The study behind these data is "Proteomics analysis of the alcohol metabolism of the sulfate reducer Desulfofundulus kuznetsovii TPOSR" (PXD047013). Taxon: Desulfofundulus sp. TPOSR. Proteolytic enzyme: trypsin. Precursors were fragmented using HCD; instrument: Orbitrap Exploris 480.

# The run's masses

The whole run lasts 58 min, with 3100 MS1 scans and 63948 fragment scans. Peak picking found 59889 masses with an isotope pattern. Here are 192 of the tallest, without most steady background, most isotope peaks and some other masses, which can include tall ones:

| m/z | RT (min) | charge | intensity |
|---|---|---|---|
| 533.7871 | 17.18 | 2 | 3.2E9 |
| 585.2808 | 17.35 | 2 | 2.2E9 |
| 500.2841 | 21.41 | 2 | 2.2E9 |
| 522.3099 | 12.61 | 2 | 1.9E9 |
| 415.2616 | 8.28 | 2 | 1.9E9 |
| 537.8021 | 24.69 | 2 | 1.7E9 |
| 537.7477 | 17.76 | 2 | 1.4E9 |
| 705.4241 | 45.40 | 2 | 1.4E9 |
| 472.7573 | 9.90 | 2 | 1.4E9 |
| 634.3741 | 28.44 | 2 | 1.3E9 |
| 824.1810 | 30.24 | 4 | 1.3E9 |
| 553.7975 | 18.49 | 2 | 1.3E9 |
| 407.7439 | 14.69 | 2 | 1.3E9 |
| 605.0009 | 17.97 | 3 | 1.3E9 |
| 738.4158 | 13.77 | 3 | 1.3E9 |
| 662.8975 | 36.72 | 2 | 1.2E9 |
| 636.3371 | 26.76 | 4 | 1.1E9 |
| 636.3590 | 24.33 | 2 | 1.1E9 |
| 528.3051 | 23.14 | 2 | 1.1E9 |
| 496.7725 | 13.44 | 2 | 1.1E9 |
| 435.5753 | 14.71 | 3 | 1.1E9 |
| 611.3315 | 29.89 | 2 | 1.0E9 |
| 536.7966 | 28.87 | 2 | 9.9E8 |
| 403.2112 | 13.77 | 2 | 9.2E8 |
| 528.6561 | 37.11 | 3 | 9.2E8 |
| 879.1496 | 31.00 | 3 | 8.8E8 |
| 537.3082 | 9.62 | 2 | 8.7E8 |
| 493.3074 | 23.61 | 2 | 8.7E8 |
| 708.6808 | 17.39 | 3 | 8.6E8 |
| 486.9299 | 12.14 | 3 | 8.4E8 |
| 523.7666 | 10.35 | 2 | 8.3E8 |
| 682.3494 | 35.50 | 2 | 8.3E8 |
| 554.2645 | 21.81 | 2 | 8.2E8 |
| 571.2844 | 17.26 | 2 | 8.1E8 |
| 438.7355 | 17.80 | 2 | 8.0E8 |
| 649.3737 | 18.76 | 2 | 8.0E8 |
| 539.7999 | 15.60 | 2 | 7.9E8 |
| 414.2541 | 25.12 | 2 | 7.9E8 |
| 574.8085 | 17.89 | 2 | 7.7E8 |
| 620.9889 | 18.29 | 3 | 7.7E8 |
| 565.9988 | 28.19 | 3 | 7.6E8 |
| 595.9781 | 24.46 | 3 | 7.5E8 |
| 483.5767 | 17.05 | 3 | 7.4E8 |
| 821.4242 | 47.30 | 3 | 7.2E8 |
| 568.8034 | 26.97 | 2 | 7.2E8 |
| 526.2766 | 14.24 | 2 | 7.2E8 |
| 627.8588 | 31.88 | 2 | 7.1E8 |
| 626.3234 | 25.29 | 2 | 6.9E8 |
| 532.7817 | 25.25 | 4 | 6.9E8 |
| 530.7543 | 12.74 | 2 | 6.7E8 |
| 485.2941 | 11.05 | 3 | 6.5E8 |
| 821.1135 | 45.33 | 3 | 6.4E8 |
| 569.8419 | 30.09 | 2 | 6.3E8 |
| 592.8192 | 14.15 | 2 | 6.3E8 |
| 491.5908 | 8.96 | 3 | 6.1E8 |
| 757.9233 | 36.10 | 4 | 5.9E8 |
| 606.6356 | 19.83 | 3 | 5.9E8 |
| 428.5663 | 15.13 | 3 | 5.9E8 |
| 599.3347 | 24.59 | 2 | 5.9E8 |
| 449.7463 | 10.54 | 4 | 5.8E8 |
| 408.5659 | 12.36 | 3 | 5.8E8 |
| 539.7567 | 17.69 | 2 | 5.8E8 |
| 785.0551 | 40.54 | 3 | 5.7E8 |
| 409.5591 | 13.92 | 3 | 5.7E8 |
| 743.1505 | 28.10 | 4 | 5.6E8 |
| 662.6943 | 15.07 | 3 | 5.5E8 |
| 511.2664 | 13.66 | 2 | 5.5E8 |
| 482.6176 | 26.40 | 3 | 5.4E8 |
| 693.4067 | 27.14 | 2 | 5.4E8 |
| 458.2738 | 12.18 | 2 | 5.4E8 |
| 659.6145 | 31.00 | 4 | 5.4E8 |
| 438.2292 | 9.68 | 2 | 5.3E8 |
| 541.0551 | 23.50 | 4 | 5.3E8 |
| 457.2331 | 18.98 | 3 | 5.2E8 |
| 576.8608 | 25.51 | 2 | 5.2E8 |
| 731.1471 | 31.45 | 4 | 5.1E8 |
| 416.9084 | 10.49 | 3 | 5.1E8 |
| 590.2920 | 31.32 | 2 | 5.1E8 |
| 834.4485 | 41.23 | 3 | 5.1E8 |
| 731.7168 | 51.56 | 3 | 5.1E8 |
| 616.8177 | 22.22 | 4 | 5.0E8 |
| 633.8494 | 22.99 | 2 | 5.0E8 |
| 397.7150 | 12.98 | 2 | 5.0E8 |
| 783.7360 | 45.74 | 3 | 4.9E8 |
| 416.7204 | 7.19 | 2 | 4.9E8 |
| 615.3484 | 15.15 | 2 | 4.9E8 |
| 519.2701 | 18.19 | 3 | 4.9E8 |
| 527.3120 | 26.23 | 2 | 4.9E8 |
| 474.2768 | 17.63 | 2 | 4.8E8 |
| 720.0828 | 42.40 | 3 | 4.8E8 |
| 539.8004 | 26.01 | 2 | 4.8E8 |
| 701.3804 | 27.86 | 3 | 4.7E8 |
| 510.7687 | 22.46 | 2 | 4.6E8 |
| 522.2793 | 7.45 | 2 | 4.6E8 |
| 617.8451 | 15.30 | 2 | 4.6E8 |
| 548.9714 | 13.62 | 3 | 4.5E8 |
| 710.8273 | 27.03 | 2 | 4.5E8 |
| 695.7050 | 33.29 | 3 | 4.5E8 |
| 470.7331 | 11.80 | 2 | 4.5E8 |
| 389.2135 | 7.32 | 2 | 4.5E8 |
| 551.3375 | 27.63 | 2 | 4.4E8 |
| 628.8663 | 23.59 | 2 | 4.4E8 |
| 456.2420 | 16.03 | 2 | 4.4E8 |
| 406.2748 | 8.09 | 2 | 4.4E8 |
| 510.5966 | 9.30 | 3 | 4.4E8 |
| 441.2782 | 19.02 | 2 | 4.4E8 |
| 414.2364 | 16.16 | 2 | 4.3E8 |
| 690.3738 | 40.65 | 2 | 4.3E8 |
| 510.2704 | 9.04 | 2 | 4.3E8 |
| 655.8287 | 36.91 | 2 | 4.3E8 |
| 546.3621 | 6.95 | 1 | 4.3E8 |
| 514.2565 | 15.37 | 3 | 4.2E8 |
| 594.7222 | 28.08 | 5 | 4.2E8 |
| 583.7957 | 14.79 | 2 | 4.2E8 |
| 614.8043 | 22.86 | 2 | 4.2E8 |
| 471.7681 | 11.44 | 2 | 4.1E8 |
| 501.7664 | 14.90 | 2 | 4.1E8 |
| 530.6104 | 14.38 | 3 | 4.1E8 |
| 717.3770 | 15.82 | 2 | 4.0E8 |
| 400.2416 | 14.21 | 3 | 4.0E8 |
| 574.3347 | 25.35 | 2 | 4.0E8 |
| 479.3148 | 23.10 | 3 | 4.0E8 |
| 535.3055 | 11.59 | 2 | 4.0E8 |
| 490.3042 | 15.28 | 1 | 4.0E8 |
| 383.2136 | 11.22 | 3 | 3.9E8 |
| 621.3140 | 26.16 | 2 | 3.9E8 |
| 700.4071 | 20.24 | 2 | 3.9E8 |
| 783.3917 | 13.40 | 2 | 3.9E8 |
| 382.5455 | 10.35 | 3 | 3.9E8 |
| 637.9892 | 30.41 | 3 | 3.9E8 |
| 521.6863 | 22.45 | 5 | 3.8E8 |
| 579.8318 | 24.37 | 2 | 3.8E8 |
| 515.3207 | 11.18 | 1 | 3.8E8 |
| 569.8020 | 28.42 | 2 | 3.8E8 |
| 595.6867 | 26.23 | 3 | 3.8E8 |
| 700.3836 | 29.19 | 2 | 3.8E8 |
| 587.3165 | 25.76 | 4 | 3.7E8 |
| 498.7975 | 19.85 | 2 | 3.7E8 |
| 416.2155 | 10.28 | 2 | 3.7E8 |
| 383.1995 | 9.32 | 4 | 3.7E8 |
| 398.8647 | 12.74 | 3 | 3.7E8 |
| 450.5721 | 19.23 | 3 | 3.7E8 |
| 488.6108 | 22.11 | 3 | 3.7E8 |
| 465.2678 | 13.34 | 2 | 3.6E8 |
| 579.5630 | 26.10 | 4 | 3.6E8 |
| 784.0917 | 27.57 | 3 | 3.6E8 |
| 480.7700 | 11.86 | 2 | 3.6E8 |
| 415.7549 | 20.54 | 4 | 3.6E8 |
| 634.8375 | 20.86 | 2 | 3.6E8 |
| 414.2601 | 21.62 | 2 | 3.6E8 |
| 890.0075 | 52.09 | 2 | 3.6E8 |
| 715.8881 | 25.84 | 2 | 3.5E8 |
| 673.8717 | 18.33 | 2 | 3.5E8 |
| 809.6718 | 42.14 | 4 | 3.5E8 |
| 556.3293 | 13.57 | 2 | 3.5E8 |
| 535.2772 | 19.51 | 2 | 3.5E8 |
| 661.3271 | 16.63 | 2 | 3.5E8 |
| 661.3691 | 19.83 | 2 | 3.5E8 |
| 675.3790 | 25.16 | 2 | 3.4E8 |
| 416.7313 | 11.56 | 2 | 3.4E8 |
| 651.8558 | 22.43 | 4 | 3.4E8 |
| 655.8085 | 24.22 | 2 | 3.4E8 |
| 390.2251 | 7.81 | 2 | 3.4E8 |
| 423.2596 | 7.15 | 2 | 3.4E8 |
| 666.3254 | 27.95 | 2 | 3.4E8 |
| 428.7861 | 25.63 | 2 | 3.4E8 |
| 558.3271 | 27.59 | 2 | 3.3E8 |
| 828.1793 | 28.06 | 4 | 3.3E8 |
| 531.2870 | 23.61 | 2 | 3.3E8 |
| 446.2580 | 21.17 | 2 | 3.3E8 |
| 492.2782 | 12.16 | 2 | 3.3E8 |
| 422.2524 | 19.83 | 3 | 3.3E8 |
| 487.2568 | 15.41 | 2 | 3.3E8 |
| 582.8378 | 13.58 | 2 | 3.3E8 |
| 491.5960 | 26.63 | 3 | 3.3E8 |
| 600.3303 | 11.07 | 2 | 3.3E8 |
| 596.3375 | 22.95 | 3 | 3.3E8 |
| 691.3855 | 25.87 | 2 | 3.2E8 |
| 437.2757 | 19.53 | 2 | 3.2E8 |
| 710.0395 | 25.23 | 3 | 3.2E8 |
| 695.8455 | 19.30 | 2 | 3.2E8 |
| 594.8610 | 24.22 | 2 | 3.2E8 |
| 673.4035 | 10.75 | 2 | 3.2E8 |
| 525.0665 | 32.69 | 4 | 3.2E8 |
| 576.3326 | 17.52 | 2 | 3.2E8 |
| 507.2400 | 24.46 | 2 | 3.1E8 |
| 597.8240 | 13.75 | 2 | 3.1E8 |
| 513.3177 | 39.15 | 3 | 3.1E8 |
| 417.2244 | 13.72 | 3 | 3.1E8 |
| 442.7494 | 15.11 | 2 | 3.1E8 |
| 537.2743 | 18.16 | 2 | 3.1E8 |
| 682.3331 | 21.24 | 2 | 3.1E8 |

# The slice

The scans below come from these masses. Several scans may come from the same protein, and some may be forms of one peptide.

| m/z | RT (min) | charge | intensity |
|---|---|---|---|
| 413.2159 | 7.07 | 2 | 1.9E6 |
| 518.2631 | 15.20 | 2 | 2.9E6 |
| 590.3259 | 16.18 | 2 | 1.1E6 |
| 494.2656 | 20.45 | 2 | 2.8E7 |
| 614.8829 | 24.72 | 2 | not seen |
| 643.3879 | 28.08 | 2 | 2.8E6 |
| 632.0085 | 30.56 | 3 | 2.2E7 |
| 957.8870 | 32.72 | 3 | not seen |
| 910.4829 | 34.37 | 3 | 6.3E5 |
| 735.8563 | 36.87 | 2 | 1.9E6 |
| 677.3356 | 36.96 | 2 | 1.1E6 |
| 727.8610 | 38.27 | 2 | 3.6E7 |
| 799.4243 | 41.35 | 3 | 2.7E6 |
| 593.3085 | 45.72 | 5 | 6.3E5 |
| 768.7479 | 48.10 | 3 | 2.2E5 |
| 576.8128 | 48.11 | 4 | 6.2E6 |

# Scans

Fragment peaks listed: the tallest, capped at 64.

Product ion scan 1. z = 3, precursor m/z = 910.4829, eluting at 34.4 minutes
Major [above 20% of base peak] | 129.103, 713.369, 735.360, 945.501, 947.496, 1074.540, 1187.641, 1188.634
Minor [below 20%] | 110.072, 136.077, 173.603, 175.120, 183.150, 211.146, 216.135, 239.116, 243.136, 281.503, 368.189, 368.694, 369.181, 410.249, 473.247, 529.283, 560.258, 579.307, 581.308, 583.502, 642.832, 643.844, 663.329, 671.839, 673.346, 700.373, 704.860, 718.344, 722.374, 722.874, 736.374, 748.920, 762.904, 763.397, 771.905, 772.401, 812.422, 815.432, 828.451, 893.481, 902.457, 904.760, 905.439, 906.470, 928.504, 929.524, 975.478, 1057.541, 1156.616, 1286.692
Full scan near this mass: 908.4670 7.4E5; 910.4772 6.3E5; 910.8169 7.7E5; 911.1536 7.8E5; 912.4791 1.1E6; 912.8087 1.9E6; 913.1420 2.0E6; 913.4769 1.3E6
Proposed sequence: SKQEKDVIEVEGTVIEPLPNAMFR
Estimated probability: 0.99
Protein: Translation initiation factor IF-1 (infA, A0A1M6GA34, Desulfofundulus thermosubterraneus)
Marked peaks: y1+ +R 175.120; y6+ 735.360; y6++ 368.189; y8+ +PL 945.501; y8++ 473.247; y9+ +E 1074.540; y10+ +I 1187.641; y11+ +V 1286.692; y11++ 643.844; y13++ +GT 722.874; b2+ +SK 216.135; b7+ 815.432; b8+ +I 928.504; b9+ +E 1057.541; b9++ 529.283; b10+ +V 1156.616; b12++ +EG 671.839; b13++ +T 722.374; b14++ +V 771.905; b15++ +I 828.451; y6-NH3+ 718.344; b12-NH3++ 663.329; b13-H2O++ 713.369; b14-H2O++ 762.904; b14-NH3++ 763.397; int. PL-CO 183.150; int. PL 211.146; int. IE 243.136

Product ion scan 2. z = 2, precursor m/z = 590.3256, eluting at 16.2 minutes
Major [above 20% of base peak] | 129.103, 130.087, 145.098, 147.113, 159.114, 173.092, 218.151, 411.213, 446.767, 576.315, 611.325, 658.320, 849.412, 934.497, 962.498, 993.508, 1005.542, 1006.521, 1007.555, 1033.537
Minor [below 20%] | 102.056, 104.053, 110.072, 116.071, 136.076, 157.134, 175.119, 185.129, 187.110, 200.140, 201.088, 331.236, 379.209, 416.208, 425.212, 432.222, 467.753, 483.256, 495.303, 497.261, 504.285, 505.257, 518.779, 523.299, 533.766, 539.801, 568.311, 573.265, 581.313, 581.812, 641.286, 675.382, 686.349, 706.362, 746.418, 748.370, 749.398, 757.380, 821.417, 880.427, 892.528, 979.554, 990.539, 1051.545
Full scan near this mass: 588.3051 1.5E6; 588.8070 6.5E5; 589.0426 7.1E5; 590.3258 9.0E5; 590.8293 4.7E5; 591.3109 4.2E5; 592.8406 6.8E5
Proposed sequence: TADERLYLAK
Estimated probability: 0.99
Protein: Diguanylate cyclase (GGDEF) domain-containing protein (SAMN02745219_01212, A0A1M6EIT5, Desulfofundulus thermosubterraneus)
Marked peaks: y1+ +K 147.113; y2+ +A 218.151; y3+ +L 331.236; y7+ 892.528; y7++ 446.767; y8+ +D 1007.555; y8++ 504.285; y9++ +A 539.801; b2+ +TA 173.092; b5+ +DER 573.265; b6+ +L 686.349; b7+ +Y 849.412; b7++ 425.212; b8+ +L 962.498; b9+ +A 1033.537; y1-H2O+ 129.103; y1-NH3+ 130.087; y2-H2O+ 200.140; y8-NH3+ 990.539; b7-H2O++ 416.208; a2+ 145.098; a7+ 821.417; a8+ 934.497; a9+ 1005.542; parent-H2O++ 581.313; parent-NH3++ 581.812; int. LA-CO 157.134; int. LA 185.129; immonium E 102.056; immonium Y 136.076

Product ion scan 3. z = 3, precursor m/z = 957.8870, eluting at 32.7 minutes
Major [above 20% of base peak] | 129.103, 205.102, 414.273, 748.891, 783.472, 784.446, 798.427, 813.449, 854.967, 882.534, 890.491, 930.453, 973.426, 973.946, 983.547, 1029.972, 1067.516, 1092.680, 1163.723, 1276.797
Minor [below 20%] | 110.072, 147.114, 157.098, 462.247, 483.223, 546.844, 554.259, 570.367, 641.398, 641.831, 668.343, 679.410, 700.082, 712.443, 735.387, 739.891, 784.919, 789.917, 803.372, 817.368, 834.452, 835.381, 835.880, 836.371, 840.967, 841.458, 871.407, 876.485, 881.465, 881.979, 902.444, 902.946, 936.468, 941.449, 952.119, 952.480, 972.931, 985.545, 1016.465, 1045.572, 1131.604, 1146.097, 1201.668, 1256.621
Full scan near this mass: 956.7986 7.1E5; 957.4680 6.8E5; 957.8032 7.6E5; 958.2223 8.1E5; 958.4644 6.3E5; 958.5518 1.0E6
Proposed sequence: VDKHSTGGVGDKTTLVLAPLVAAAGVPVAK
Estimated probability: 0.90
Protein: Pyrimidine-nucleoside phosphorylase (GFC01_07255, A0A6N7ISH9, Desulfofundulus thermobenzoicus)
Marked peaks: y1+ +K 147.114; y4+ +PVA 414.273; y6+ +GV 570.367; y7+ +A 641.398; y8+ +A 712.443; y9+ +A 783.472; y10+ +V 882.534; y12+ +PL 1092.680; y12++ 546.844; y13+ +A 1163.723; y14+ +L 1276.797; b6+ 668.343; b9+ +GGV 881.465; b13++ 641.831; b15++ +TL 748.891; b16++ +V 798.427; b17++ +L 854.967; b18++ +A 890.491; y1-H2O+ 129.103; b4-H2O+ 462.247; b15-H2O++ 739.891; b16-NH3++ 789.917; b18-NH3++ 881.979; int. GV 157.098; immonium H 110.072

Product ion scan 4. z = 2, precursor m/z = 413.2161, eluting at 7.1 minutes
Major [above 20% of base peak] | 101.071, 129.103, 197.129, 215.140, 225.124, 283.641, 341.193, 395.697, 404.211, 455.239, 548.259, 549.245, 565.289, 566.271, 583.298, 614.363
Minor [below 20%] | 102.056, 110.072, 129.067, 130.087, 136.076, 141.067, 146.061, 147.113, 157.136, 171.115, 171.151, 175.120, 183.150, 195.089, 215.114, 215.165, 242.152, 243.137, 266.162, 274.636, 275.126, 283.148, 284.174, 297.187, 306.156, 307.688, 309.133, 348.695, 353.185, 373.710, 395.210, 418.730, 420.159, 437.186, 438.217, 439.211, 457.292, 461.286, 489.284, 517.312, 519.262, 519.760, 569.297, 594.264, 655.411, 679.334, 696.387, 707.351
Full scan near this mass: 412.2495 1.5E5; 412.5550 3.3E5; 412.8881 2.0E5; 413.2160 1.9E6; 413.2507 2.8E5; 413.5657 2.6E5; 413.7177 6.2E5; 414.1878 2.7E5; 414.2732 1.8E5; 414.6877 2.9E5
Proposed sequence: ELQNGHK
Estimated probability: 0.99
Protein: Translation initiation factor IF-1 (infA, A0A1M6GA34, Desulfofundulus thermosubterraneus)
Marked peaks: y1+ +K 147.113; y2+ +H 284.174; y3+ +G 341.193; y4+ +N 455.239; y5+ +Q 583.298; y6+ +L 696.387; y6++ 348.695; b2+ +EL 243.137; y1-H2O+ 129.103; y1-NH3+ 130.087; y2-H2O+ 266.162; y4-NH3+ 438.217; y5-NH3+ 566.271; y5-NH3++ 283.641; b2-H2O+ 225.124; b3-H2O+ 353.185; a1+ 102.056; a2+ 215.140; parent-H2O++ 404.211; int. GH 195.089; int. LQ 242.152; int. NGH 309.133; immonium Q 101.071; immonium H 110.072

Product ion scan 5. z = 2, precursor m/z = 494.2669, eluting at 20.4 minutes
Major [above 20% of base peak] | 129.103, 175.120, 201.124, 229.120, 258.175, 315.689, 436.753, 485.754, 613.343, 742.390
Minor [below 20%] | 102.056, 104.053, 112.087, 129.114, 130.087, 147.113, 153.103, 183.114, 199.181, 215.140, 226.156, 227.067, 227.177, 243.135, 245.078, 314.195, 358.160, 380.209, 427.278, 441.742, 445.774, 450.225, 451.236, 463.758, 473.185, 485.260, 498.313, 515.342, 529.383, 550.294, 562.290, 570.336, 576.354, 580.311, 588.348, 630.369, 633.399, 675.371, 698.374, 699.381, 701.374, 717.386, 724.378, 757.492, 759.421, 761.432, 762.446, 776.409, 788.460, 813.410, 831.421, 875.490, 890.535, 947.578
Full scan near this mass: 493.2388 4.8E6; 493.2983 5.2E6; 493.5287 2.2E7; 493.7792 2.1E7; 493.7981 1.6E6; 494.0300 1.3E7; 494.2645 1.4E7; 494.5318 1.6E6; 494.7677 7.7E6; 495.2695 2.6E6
Proposed sequence: DLEDALRR
Estimated probability: 0.95
Protein: RsbT co-antagonist protein RsbR (SAMN02745219_01309, A0A1M6EWU7, Desulfofundulus thermosubterraneus)
Marked peaks: y1+ +R 175.120; y4+ +ALR 515.342; y4++ 258.175; y5+ +D 630.369; y5++ 315.689; y6+ +E 759.421; y6++ 380.209; y7++ +L 436.753; b2+ +DL 229.120; b3+ +E 358.160; b4+ +D 473.185; b7+ +ALR 813.410; y2-NH3+ 314.195; y3-NH3+ 427.278; y4-NH3+ 498.313; y5-NH3+ 613.343; y6-NH3+ 742.390; a2+ 201.124; parent-H2O++ 485.260; parent-NH3++ 485.754; int. LE-CO 215.140; int. ED-H2O 227.067; int. LE 243.135; int. ED 245.078; immonium E 102.056; immonium R-NH3 112.087; immonium R 129.114

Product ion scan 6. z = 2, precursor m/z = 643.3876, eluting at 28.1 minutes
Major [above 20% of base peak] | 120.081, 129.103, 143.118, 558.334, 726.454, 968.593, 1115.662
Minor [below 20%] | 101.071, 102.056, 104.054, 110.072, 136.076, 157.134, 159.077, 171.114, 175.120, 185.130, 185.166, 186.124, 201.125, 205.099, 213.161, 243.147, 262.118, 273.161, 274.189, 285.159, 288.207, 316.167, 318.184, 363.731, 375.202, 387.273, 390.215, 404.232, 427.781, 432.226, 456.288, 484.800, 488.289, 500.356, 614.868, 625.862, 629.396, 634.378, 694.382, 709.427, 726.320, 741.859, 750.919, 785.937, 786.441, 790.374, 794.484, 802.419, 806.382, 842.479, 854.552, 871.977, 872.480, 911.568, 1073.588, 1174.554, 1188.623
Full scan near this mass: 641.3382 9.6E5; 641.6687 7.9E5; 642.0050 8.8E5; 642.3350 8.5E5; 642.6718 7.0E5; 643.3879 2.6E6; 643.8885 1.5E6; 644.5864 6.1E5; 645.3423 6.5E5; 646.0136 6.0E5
Proposed sequence: GIFGGKPELLVR
Estimated probability: 0.99
Protein: DUF3786 domain-containing protein (SAMN02745219_03175, A0A1M6LKP3, Desulfofundulus thermosubterraneus)
Marked peaks: y1+ +R 175.120; y2+ +V 274.189; y3+ +L 387.273; y4+ +L 500.356; y5+ +E 629.396; y6+ +P 726.454; y6++ 363.731; y7+ +K 854.552; y7++ 427.781; y8+ +G 911.568; y8++ 456.288; y9+ +G 968.593; y9++ 484.800; y10+ +F 1115.662; y10++ 558.334; b2+ +GI 171.114; b3+ +F 318.184; b4+ +G 375.202; b5+ +G 432.226; y6-NH3+ 709.427; a2+ 143.118; a5+ 404.232; parent-H2O++ 634.378; int. LV-CO 185.166; int. GK 186.124; int. FG 205.099; int. LV 213.161; int. GGK 243.147; int. FGG 262.118; int. FGGK 390.215; immonium E 102.056; immonium F 120.081

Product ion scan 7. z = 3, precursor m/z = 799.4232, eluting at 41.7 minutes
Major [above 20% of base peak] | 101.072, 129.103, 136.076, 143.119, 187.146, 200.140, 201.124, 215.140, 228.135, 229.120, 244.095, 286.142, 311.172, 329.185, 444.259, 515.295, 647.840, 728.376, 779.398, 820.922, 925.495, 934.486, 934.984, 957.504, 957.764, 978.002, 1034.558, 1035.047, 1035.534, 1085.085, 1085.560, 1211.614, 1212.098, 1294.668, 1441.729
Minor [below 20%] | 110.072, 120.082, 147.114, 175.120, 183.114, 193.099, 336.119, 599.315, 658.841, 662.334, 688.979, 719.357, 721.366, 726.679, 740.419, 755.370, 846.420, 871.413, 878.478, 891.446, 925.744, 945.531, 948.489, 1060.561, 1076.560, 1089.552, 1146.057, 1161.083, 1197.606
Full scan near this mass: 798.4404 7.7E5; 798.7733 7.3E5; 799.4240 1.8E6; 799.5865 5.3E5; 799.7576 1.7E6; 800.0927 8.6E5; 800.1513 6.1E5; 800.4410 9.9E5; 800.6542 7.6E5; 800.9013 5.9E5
Proposed sequence: NLTLSGGIAQFPHDGEDALSLLK
Estimated probability: 0.99
Protein: Diguanylate cyclase (GGDEF) domain-containing protein (SAMN02745219_01212, A0A1M6EIT5, Desulfofundulus thermosubterraneus)
Marked peaks: y1+ +K 147.114; y3++ +LL 187.146; y9+ 945.531; y10+ +D 1060.561; y11+ +H 1197.606; y11++ 599.315; y12+ +P 1294.668; y12++ 647.840; y13+ +F 1441.729; y13++ 721.366; y15++ +AQ 820.922; y18++ +GGI 934.486; y19++ +S 978.002; y20++ +L 1034.558; y21++ +T 1085.085; b2+ +NL 228.135; b3+ +T 329.185; y1-H2O+ 129.103; y18-H2O++ 925.495; y21-NH3++ 1076.560; b3-H2O+ 311.172; b11-NH3+ 1085.560; a2+ 200.140; int. LS-H2O 183.114; int. LS 201.124; int. LT 215.140; immonium Q 101.072; immonium H 110.072; immonium F 120.082; y18++ isotope 934.984

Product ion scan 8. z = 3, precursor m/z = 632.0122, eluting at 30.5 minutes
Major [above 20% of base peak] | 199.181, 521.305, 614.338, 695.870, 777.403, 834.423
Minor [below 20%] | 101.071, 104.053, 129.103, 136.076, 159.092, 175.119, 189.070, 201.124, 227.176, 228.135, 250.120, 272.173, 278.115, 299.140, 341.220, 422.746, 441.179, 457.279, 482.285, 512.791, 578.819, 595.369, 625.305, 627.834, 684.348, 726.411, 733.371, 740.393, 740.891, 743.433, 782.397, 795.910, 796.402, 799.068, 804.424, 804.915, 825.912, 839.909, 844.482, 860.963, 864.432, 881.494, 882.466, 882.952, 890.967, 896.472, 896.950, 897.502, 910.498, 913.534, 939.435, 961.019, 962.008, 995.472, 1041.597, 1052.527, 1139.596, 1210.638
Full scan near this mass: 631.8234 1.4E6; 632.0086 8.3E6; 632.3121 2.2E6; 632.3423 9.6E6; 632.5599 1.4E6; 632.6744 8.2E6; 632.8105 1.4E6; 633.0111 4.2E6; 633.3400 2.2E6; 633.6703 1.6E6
Proposed sequence: LINYYADQGLMLARPR
Estimated probability: 0.90
Protein: Amino-acid N-acetyltransferase (SAMN02745219_02502, A0A1M6J4G6, Desulfofundulus thermosubterraneus)
Marked peaks: y1+ +R 175.119; y2+ +P 272.173; y6+ 743.433; y8++ +GL 457.279; y9+ +Q 1041.597; y9++ 521.305; y10++ +D 578.819; y11++ +A 614.338; y12++ +Y 695.870; y13++ +Y 777.403; y14++ +N 834.423; y15++ +I 890.967; b2+ +LI 227.176; b3+ +N 341.220; y4-NH3+ 482.285; y5-NH3+ 595.369; y6-NH3+ 726.411; y9-NH3++ 512.791; y10-NH3+ 1139.596; y11-NH3+ 1210.638; y14-NH3++ 825.912; a2+ 199.181; int. IN 228.135; int. NY-CO 250.120; int. NY 278.115; int. NYY 441.179; immonium Q 101.071; immonium M 104.053; immonium Y 136.076

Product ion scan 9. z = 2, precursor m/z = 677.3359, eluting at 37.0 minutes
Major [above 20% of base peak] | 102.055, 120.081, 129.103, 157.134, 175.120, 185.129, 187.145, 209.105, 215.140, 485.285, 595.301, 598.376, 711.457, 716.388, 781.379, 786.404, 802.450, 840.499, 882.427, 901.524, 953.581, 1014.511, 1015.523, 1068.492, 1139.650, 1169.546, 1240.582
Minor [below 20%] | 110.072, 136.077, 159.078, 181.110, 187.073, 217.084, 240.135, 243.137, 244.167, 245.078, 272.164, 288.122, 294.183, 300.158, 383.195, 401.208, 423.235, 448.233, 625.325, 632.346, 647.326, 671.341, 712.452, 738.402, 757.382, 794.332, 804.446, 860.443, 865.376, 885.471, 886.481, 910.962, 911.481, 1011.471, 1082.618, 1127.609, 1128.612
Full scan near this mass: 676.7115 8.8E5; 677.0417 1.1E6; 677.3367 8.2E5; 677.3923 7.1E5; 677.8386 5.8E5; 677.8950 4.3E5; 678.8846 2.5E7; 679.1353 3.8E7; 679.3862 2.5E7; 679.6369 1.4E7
Proposed sequence: LATGETWFWSR
Estimated probability: 0.99
Protein: Histidine biosynthesis bifunctional protein HisIE (hisI, A0A1M6IUC1, Desulfofundulus thermosubterraneus)
Marked peaks: y1+ +R 175.120; y3+ +WS 448.233; y4+ +F 595.301; y5+ +W 781.379; y6+ +T 882.427; y7+ +E 1011.471; y8+ +G 1068.492; y9+ +T 1169.546; y10+ +A 1240.582; b2+ +LA 185.129; a2+ 157.134; int. TGE 288.122; immonium E 102.055; immonium F 120.081

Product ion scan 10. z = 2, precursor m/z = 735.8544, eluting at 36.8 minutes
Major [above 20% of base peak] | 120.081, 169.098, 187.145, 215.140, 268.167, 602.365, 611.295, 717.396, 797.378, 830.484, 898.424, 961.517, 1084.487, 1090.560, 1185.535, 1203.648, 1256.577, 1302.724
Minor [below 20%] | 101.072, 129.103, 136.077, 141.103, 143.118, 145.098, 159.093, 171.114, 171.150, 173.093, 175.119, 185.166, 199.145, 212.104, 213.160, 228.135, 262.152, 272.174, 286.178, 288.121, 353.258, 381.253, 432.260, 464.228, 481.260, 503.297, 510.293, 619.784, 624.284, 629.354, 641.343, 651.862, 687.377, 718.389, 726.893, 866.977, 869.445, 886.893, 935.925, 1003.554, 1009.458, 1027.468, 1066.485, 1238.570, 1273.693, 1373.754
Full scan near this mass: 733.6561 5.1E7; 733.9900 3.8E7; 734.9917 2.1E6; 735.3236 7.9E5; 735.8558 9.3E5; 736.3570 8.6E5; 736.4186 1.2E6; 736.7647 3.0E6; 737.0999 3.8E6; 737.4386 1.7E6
Compared with scan 9, this peptide measures about 117.04 Da heavier. The peaks in common include that scan's y1+. Shifted by that mass: scan 9's y5+ to 898.424 (y6+ here), y8+ to 1185.535 (y9+ here).
Proposed sequence: TLATGETWFW(+15.99)SR
Estimated probability: 0.90
Protein: Histidine biosynthesis bifunctional protein HisIE (hisI, A0A1M6IUC1, Desulfofundulus thermosubterraneus)
Marked peaks: y1+ +R 175.119; y2+ +S 262.152; y3+ +W(+15.99) 464.228; y4+ +F 611.295; y5+ +W 797.378; y6+ +T 898.424; y7+ +E 1027.468; y8+ +G 1084.487; y9+ +T 1185.535; y10+ +A 1256.577; b2+ +TL 215.140; b3+ +A 286.178; y7-H2O+ 1009.458; y8-H2O+ 1066.485; y10-H2O+ 1238.570; y10-H2O++ 619.784; b3-H2O+ 268.167; a2+ 187.145; int. AT-CO 145.098; int. AT 173.093; int. TGE 288.121; immonium F 120.081; immonium W 159.093

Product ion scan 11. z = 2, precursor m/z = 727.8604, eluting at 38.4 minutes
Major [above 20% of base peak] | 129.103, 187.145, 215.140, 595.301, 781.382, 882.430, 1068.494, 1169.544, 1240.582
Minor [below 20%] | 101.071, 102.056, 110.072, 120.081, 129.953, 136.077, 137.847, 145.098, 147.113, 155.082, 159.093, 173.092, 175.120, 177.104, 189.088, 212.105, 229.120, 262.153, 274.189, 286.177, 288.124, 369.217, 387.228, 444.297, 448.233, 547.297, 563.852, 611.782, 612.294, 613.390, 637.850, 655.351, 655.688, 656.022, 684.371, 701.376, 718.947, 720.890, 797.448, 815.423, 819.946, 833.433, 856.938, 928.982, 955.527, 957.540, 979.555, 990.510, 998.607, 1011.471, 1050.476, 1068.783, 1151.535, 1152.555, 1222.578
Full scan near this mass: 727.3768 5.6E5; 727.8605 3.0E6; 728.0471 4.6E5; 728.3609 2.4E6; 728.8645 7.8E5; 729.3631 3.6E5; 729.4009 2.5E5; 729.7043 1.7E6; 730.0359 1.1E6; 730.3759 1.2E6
Compared with scan 10, this peptide measures about 15.99 Da lighter. Recurring here: scan 10's b2+, b3+, y1+ and y2+. Shifted by that mass: scan 10's y3+ to 448.233, y4+ to 595.301, y5+ to 781.382, y6+ to 882.430, y7+ to 1011.471.
Proposed sequence: TLATGETWFWSR
Estimated probability: 0.99
Protein: Histidine biosynthesis bifunctional protein HisIE (hisI, A0A1M6IUC1, Desulfofundulus thermosubterraneus)
Marked peaks: y1+ +R 175.120; y2+ +S 262.153; y3+ +W 448.233; y4+ +F 595.301; y5+ +W 781.382; y6+ +T 882.430; y7+ +E 1011.471; y8+ +G 1068.494; y9+ +T 1169.544; y10+ +A 1240.582; b2+ +TL 215.140; b3+ +A 286.177; b4+ +T 387.228; y8-H2O+ 1050.476; y9-H2O+ 1151.535; y10-H2O+ 1222.578; b4-H2O+ 369.217; a2+ 187.145; int. AT-CO 145.098; int. AT-H2O 155.082; int. AT 173.092; immonium E 102.056; immonium F 120.081; immonium W 159.093

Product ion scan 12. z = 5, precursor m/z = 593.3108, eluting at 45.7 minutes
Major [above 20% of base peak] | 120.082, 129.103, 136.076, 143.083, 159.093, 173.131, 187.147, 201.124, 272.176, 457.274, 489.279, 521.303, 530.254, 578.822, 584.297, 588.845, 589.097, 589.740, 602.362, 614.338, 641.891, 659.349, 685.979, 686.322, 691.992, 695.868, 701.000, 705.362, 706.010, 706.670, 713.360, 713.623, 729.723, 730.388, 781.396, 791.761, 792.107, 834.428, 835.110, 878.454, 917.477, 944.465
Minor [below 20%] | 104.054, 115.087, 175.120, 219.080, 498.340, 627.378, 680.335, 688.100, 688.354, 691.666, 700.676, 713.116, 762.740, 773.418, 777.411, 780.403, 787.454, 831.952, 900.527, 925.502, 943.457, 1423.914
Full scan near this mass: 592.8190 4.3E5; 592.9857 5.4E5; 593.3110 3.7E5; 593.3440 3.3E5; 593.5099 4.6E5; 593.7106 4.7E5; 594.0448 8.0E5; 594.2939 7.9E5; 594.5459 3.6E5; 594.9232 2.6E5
Relative to scan 8, this peptide measures about 1068.50 Da heavier. Shared peaks include that scan's y2+, y8++, y9++, y10++, y11++, y12++, y13++ and y14++.
Proposed sequence: ITDMESVHRLINYYADQGLMLARPR
Estimated probability: 0.99
Protein: Amino-acid N-acetyltransferase (SAMN02745219_02502, A0A1M6J4G6, Desulfofundulus thermosubterraneus)
Marked peaks: y1+ +R 175.120; y2+ +P 272.176; y8++ 457.274; y9++ +Q 521.303; y10++ +D 578.822; y11++ +A 614.338; y12++ +Y 695.868; y13++ +Y 777.411; y14++ +N 834.428; y18+++ 729.723; y19+++ +V 762.740; y20+++ +S 791.761; y22+++ +ME 878.454; b12++ 705.362; a2+ 187.147; immonium M 104.054; immonium Y 136.076

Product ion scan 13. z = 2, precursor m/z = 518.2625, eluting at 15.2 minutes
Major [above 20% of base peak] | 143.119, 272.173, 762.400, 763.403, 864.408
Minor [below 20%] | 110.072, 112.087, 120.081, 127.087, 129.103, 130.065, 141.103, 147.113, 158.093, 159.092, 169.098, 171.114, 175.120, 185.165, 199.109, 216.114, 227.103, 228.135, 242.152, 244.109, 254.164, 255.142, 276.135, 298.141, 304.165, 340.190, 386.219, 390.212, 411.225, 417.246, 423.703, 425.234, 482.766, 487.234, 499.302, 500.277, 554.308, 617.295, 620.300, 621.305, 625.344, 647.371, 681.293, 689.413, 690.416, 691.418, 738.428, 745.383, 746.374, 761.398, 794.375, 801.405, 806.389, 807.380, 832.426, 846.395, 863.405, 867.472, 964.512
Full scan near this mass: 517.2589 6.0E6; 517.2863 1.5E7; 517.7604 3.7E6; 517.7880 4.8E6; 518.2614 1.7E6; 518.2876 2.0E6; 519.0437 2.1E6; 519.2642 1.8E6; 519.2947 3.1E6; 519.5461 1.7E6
Proposed sequence: GIAITM(+15.99)EER
Estimated probability: 0.90
Protein: RsbT co-antagonist protein RsbR (SAMN02745219_01309, A0A1M6EWU7, Desulfofundulus thermosubterraneus)
Marked peaks: y1+ +R 175.120; y2+ +E 304.165; y5+ +TM(+15.99)E 681.293; y6+ +I 794.375; b2+ +GI 171.114; b3+ +A 242.152; y1-NH3+ 158.093; y5-CH4SO+ 617.295; a2+ 143.119; immonium R-NH3 112.087

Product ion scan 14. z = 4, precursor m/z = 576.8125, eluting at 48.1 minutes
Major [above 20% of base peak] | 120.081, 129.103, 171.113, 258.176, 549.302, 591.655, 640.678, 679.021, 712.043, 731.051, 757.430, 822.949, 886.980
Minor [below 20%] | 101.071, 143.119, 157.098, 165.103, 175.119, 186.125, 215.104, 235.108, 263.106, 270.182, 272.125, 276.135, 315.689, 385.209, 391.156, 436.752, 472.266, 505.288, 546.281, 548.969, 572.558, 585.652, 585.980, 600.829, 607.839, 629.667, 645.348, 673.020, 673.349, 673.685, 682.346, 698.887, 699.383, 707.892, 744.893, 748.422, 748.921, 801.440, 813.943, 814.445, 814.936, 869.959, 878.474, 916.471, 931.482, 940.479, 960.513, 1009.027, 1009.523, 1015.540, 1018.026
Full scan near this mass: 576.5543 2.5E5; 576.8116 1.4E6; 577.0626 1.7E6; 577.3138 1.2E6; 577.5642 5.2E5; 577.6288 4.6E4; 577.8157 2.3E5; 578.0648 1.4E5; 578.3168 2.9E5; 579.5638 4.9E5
Relative to scan 5, the neutral mass is about 1316.70 Da heavier. Recurring here: that scan's y1+, y4++, y5++ and y7++.
Proposed sequence: LGVDFQMVTVARDLEDALRR
Estimated probability: 0.99
Protein: RsbT co-antagonist protein RsbR (SAMN02745219_01309, A0A1M6EWU7, Desulfofundulus thermosubterraneus)
Marked peaks: y1+ +R 175.119; y4++ +ALR 258.176; y5++ +D 315.689; y7++ +LE 436.752; y10++ +ARD 607.839; y12++ +TV 707.892; y12+++ 472.266; y13++ +V 757.430; y13+++ 505.288; y14++ +M 822.949; y14+++ 548.969; y15++ +Q 886.980; y15+++ 591.655; y16++ +F 960.513; y16+++ 640.678; y17++ +D 1018.026; y17+++ 679.021; y18+++ +V 712.043; y19+++ +G 731.051; b2+ +LG 171.113; b3+ +V 270.182; b4+ +D 385.209; y12-H2O++ 698.887; y12-NH3++ 699.383; y13-H2O++ 748.422; y13-NH3++ 748.921; y14-H2O++ 813.943; y15-NH3++ 878.474; y17-H2O++ 1009.027; a2+ 143.119; parent-NH3++++ 572.558; int. GV-CO 129.103; int. GV 157.098; int. VD 215.104; int. DF-CO 235.108; int. DF 263.106; int. GVD 272.125; int. FQ 276.135; immonium Q 101.071; immonium F 120.081; y14+++ isotope 549.302; y14-H2O++ isotope 814.445; y17-H2O++ isotope 1009.523
Likely interfering peptide: NVGKGGDDTLFALVDGVVSFHR, charge 4, m/z 576.55; its peaks: y4+ 546.281; y5+ 645.348; y7+ 801.440; y8+ 916.471; y9+ 1015.540

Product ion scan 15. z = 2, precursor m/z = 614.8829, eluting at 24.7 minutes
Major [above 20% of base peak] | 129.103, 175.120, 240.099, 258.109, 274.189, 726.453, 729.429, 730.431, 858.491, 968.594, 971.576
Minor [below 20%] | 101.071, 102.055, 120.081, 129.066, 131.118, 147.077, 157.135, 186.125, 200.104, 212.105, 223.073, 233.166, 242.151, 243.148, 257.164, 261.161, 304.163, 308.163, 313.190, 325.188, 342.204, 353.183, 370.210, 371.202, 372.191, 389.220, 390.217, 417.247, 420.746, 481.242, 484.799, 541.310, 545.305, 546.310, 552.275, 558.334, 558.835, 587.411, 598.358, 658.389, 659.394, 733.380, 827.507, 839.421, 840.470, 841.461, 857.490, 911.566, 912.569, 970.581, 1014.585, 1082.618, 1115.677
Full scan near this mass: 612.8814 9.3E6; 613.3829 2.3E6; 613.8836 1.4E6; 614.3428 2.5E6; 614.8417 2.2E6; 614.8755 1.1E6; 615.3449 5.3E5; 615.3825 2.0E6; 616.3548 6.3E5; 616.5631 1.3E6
Compared with scan 6, the neutral mass is about 57.01 Da lighter. The peaks in common include that scan's y1+, y2+, y6+, y8+, y9+, y9++ and y10++.
Proposed sequence: IFGGKPELLVR
Estimated probability: 0.90
Protein: DUF3786 domain-containing protein (SAMN02745219_03175, A0A1M6LKP3, Desulfofundulus thermosubterraneus)
Marked peaks: y1+ +R 175.120; y2+ +V 274.189; y6+ 726.453; y8+ +GK 911.566; y9+ +G 968.594; y9++ 484.799; y10++ +F 558.334; b2+ +IF 261.161; y2-NH3+ 257.164; b2-H2O+ 243.148; a2+ 233.166; int. FGGK 390.217; immonium E 102.055; immonium F 120.081; y10++ isotope 558.835

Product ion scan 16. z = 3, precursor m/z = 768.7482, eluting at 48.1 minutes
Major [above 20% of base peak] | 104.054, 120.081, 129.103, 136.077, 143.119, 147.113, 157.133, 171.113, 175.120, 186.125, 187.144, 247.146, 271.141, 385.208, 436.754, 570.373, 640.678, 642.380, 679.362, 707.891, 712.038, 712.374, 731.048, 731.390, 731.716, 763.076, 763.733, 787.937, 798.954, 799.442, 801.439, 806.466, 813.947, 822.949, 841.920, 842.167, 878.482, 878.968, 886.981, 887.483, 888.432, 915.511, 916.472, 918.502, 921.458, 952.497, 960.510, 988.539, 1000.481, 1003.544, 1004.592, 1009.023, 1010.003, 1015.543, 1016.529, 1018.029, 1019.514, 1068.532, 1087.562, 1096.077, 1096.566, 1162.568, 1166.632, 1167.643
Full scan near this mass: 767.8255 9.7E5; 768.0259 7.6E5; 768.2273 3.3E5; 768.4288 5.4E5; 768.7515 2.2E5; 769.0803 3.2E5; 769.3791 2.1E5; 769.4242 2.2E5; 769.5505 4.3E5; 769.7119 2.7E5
The same neutral mass as scan 14, in a different charge state and at about the same time. Recurring here: that scan's y7++, y12++, y14++, y15++, y16++, y17++, y18+++ and y19+++.
Proposed sequence: LGVDFQMVTVARDLEDALRR
Estimated probability: 0.90
Protein: RsbT co-antagonist protein RsbR (SAMN02745219_01309, A0A1M6EWU7, Desulfofundulus thermosubterraneus)
Marked peaks: y1+ +R 175.120; y7++ 436.754; y12++ 707.891; y14++ +MV 822.949; y15++ +Q 886.981; y16++ +F 960.510; y17++ +D 1018.029; y18+++ +V 712.038; y19++ +G 1096.077; y19+++ 731.048; b2+ +LG 171.113; b4+ +VD 385.208; y14-H2O++ 813.947; y17-H2O++ 1009.023; y19-NH3++ 1087.562; a2+ 143.119; parent-NH3+++ 763.076; immonium M 104.054; immonium F 120.081; y18+++ isotope 712.374; y15++ isotope 887.483
Likely interfering peptide: NVGKGGDDTLFALVDGVVSFHR, charge 3, m/z 768.40; its peaks: b3+ 271.141; y7+ 801.439; y8+ 916.472; y9+ 1015.543

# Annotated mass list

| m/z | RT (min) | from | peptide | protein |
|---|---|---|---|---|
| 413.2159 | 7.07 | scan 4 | ELQNGHK | infA |
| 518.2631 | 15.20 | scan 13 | GIAITM(+15.99)EER | RsbT co-antagonist protein RsbR (A0A1M6EWU7) |
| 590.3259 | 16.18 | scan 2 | TADERLYLAK | Diguanylate cyclase (GGDEF) domain-containing protein (A0A1M6EIT5) |
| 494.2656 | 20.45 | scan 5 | DLEDALRR | RsbT co-antagonist protein RsbR (A0A1M6EWU7) |
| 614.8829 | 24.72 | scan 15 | IFGGKPELLVR | DUF3786 domain-containing protein (A0A1M6LKP3) |
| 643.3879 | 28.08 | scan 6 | GIFGGKPELLVR | DUF3786 domain-containing protein (A0A1M6LKP3) |
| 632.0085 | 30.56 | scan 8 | LINYYADQGLMLARPR | Amino-acid N-acetyltransferase (A0A1M6J4G6) |
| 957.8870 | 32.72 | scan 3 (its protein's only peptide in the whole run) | VDKHSTGGVGDKTTLVLAPLVAAAGVPVAK | Pyrimidine-nucleoside phosphorylase (A0A6N7ISH9) (rests on one peptide) |
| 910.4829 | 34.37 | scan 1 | SKQEKDVIEVEGTVIEPLPNAMFR | infA |
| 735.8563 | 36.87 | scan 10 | TLATGETWFW(+15.99)SR | hisI |
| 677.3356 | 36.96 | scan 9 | LATGETWFWSR | hisI |
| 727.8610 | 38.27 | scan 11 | TLATGETWFWSR | hisI |
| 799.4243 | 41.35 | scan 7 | NLTLSGGIAQFPHDGEDALSLLK | Diguanylate cyclase (GGDEF) domain-containing protein (A0A1M6EIT5) |
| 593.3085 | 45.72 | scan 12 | ITDMESVHRLINYYADQGLMLARPR | Amino-acid N-acetyltransferase (A0A1M6J4G6) |
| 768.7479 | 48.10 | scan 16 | LGVDFQMVTVARDLEDALRR | RsbT co-antagonist protein RsbR (A0A1M6EWU7) |
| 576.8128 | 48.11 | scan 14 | LGVDFQMVTVARDLEDALRR | RsbT co-antagonist protein RsbR (A0A1M6EWU7) |

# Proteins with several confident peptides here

- Scans 1 and 4: 2 peptides of Translation initiation factor IF-1 (infA, A0A1M6GA34, Desulfofundulus thermosubterraneus). These scans cover residues 2-25 and 27-33 of its 74 residues.
- Scans 2 and 7: 2 peptides of Diguanylate cyclase (GGDEF) domain-containing protein (SAMN02745219_01212, A0A1M6EIT5, Desulfofundulus thermosubterraneus). These scans cover residues 343-375 of its 388 residues.
- Scans 5, 13, 14 and 16: 3 peptides of RsbT co-antagonist protein RsbR (SAMN02745219_01309, A0A1M6EWU7, Desulfofundulus thermosubterraneus). These scans cover residues 195-223 of its 247 residues.
- Scans 6 and 15: 2 peptides of DUF3786 domain-containing protein (SAMN02745219_03175, A0A1M6LKP3, Desulfofundulus thermosubterraneus). These scans cover residues 117-128 of its 204 residues.
- Scans 8 and 12: 2 peptides of Amino-acid N-acetyltransferase (SAMN02745219_02502, A0A1M6J4G6, Desulfofundulus thermosubterraneus). These scans cover residues 8-32 of its 155 residues.
- Scans 9, 10 and 11: 2 peptides of Histidine biosynthesis bifunctional protein HisIE (hisI, A0A1M6IUC1, Desulfofundulus thermosubterraneus). These scans cover residues 42-53 of its 250 residues.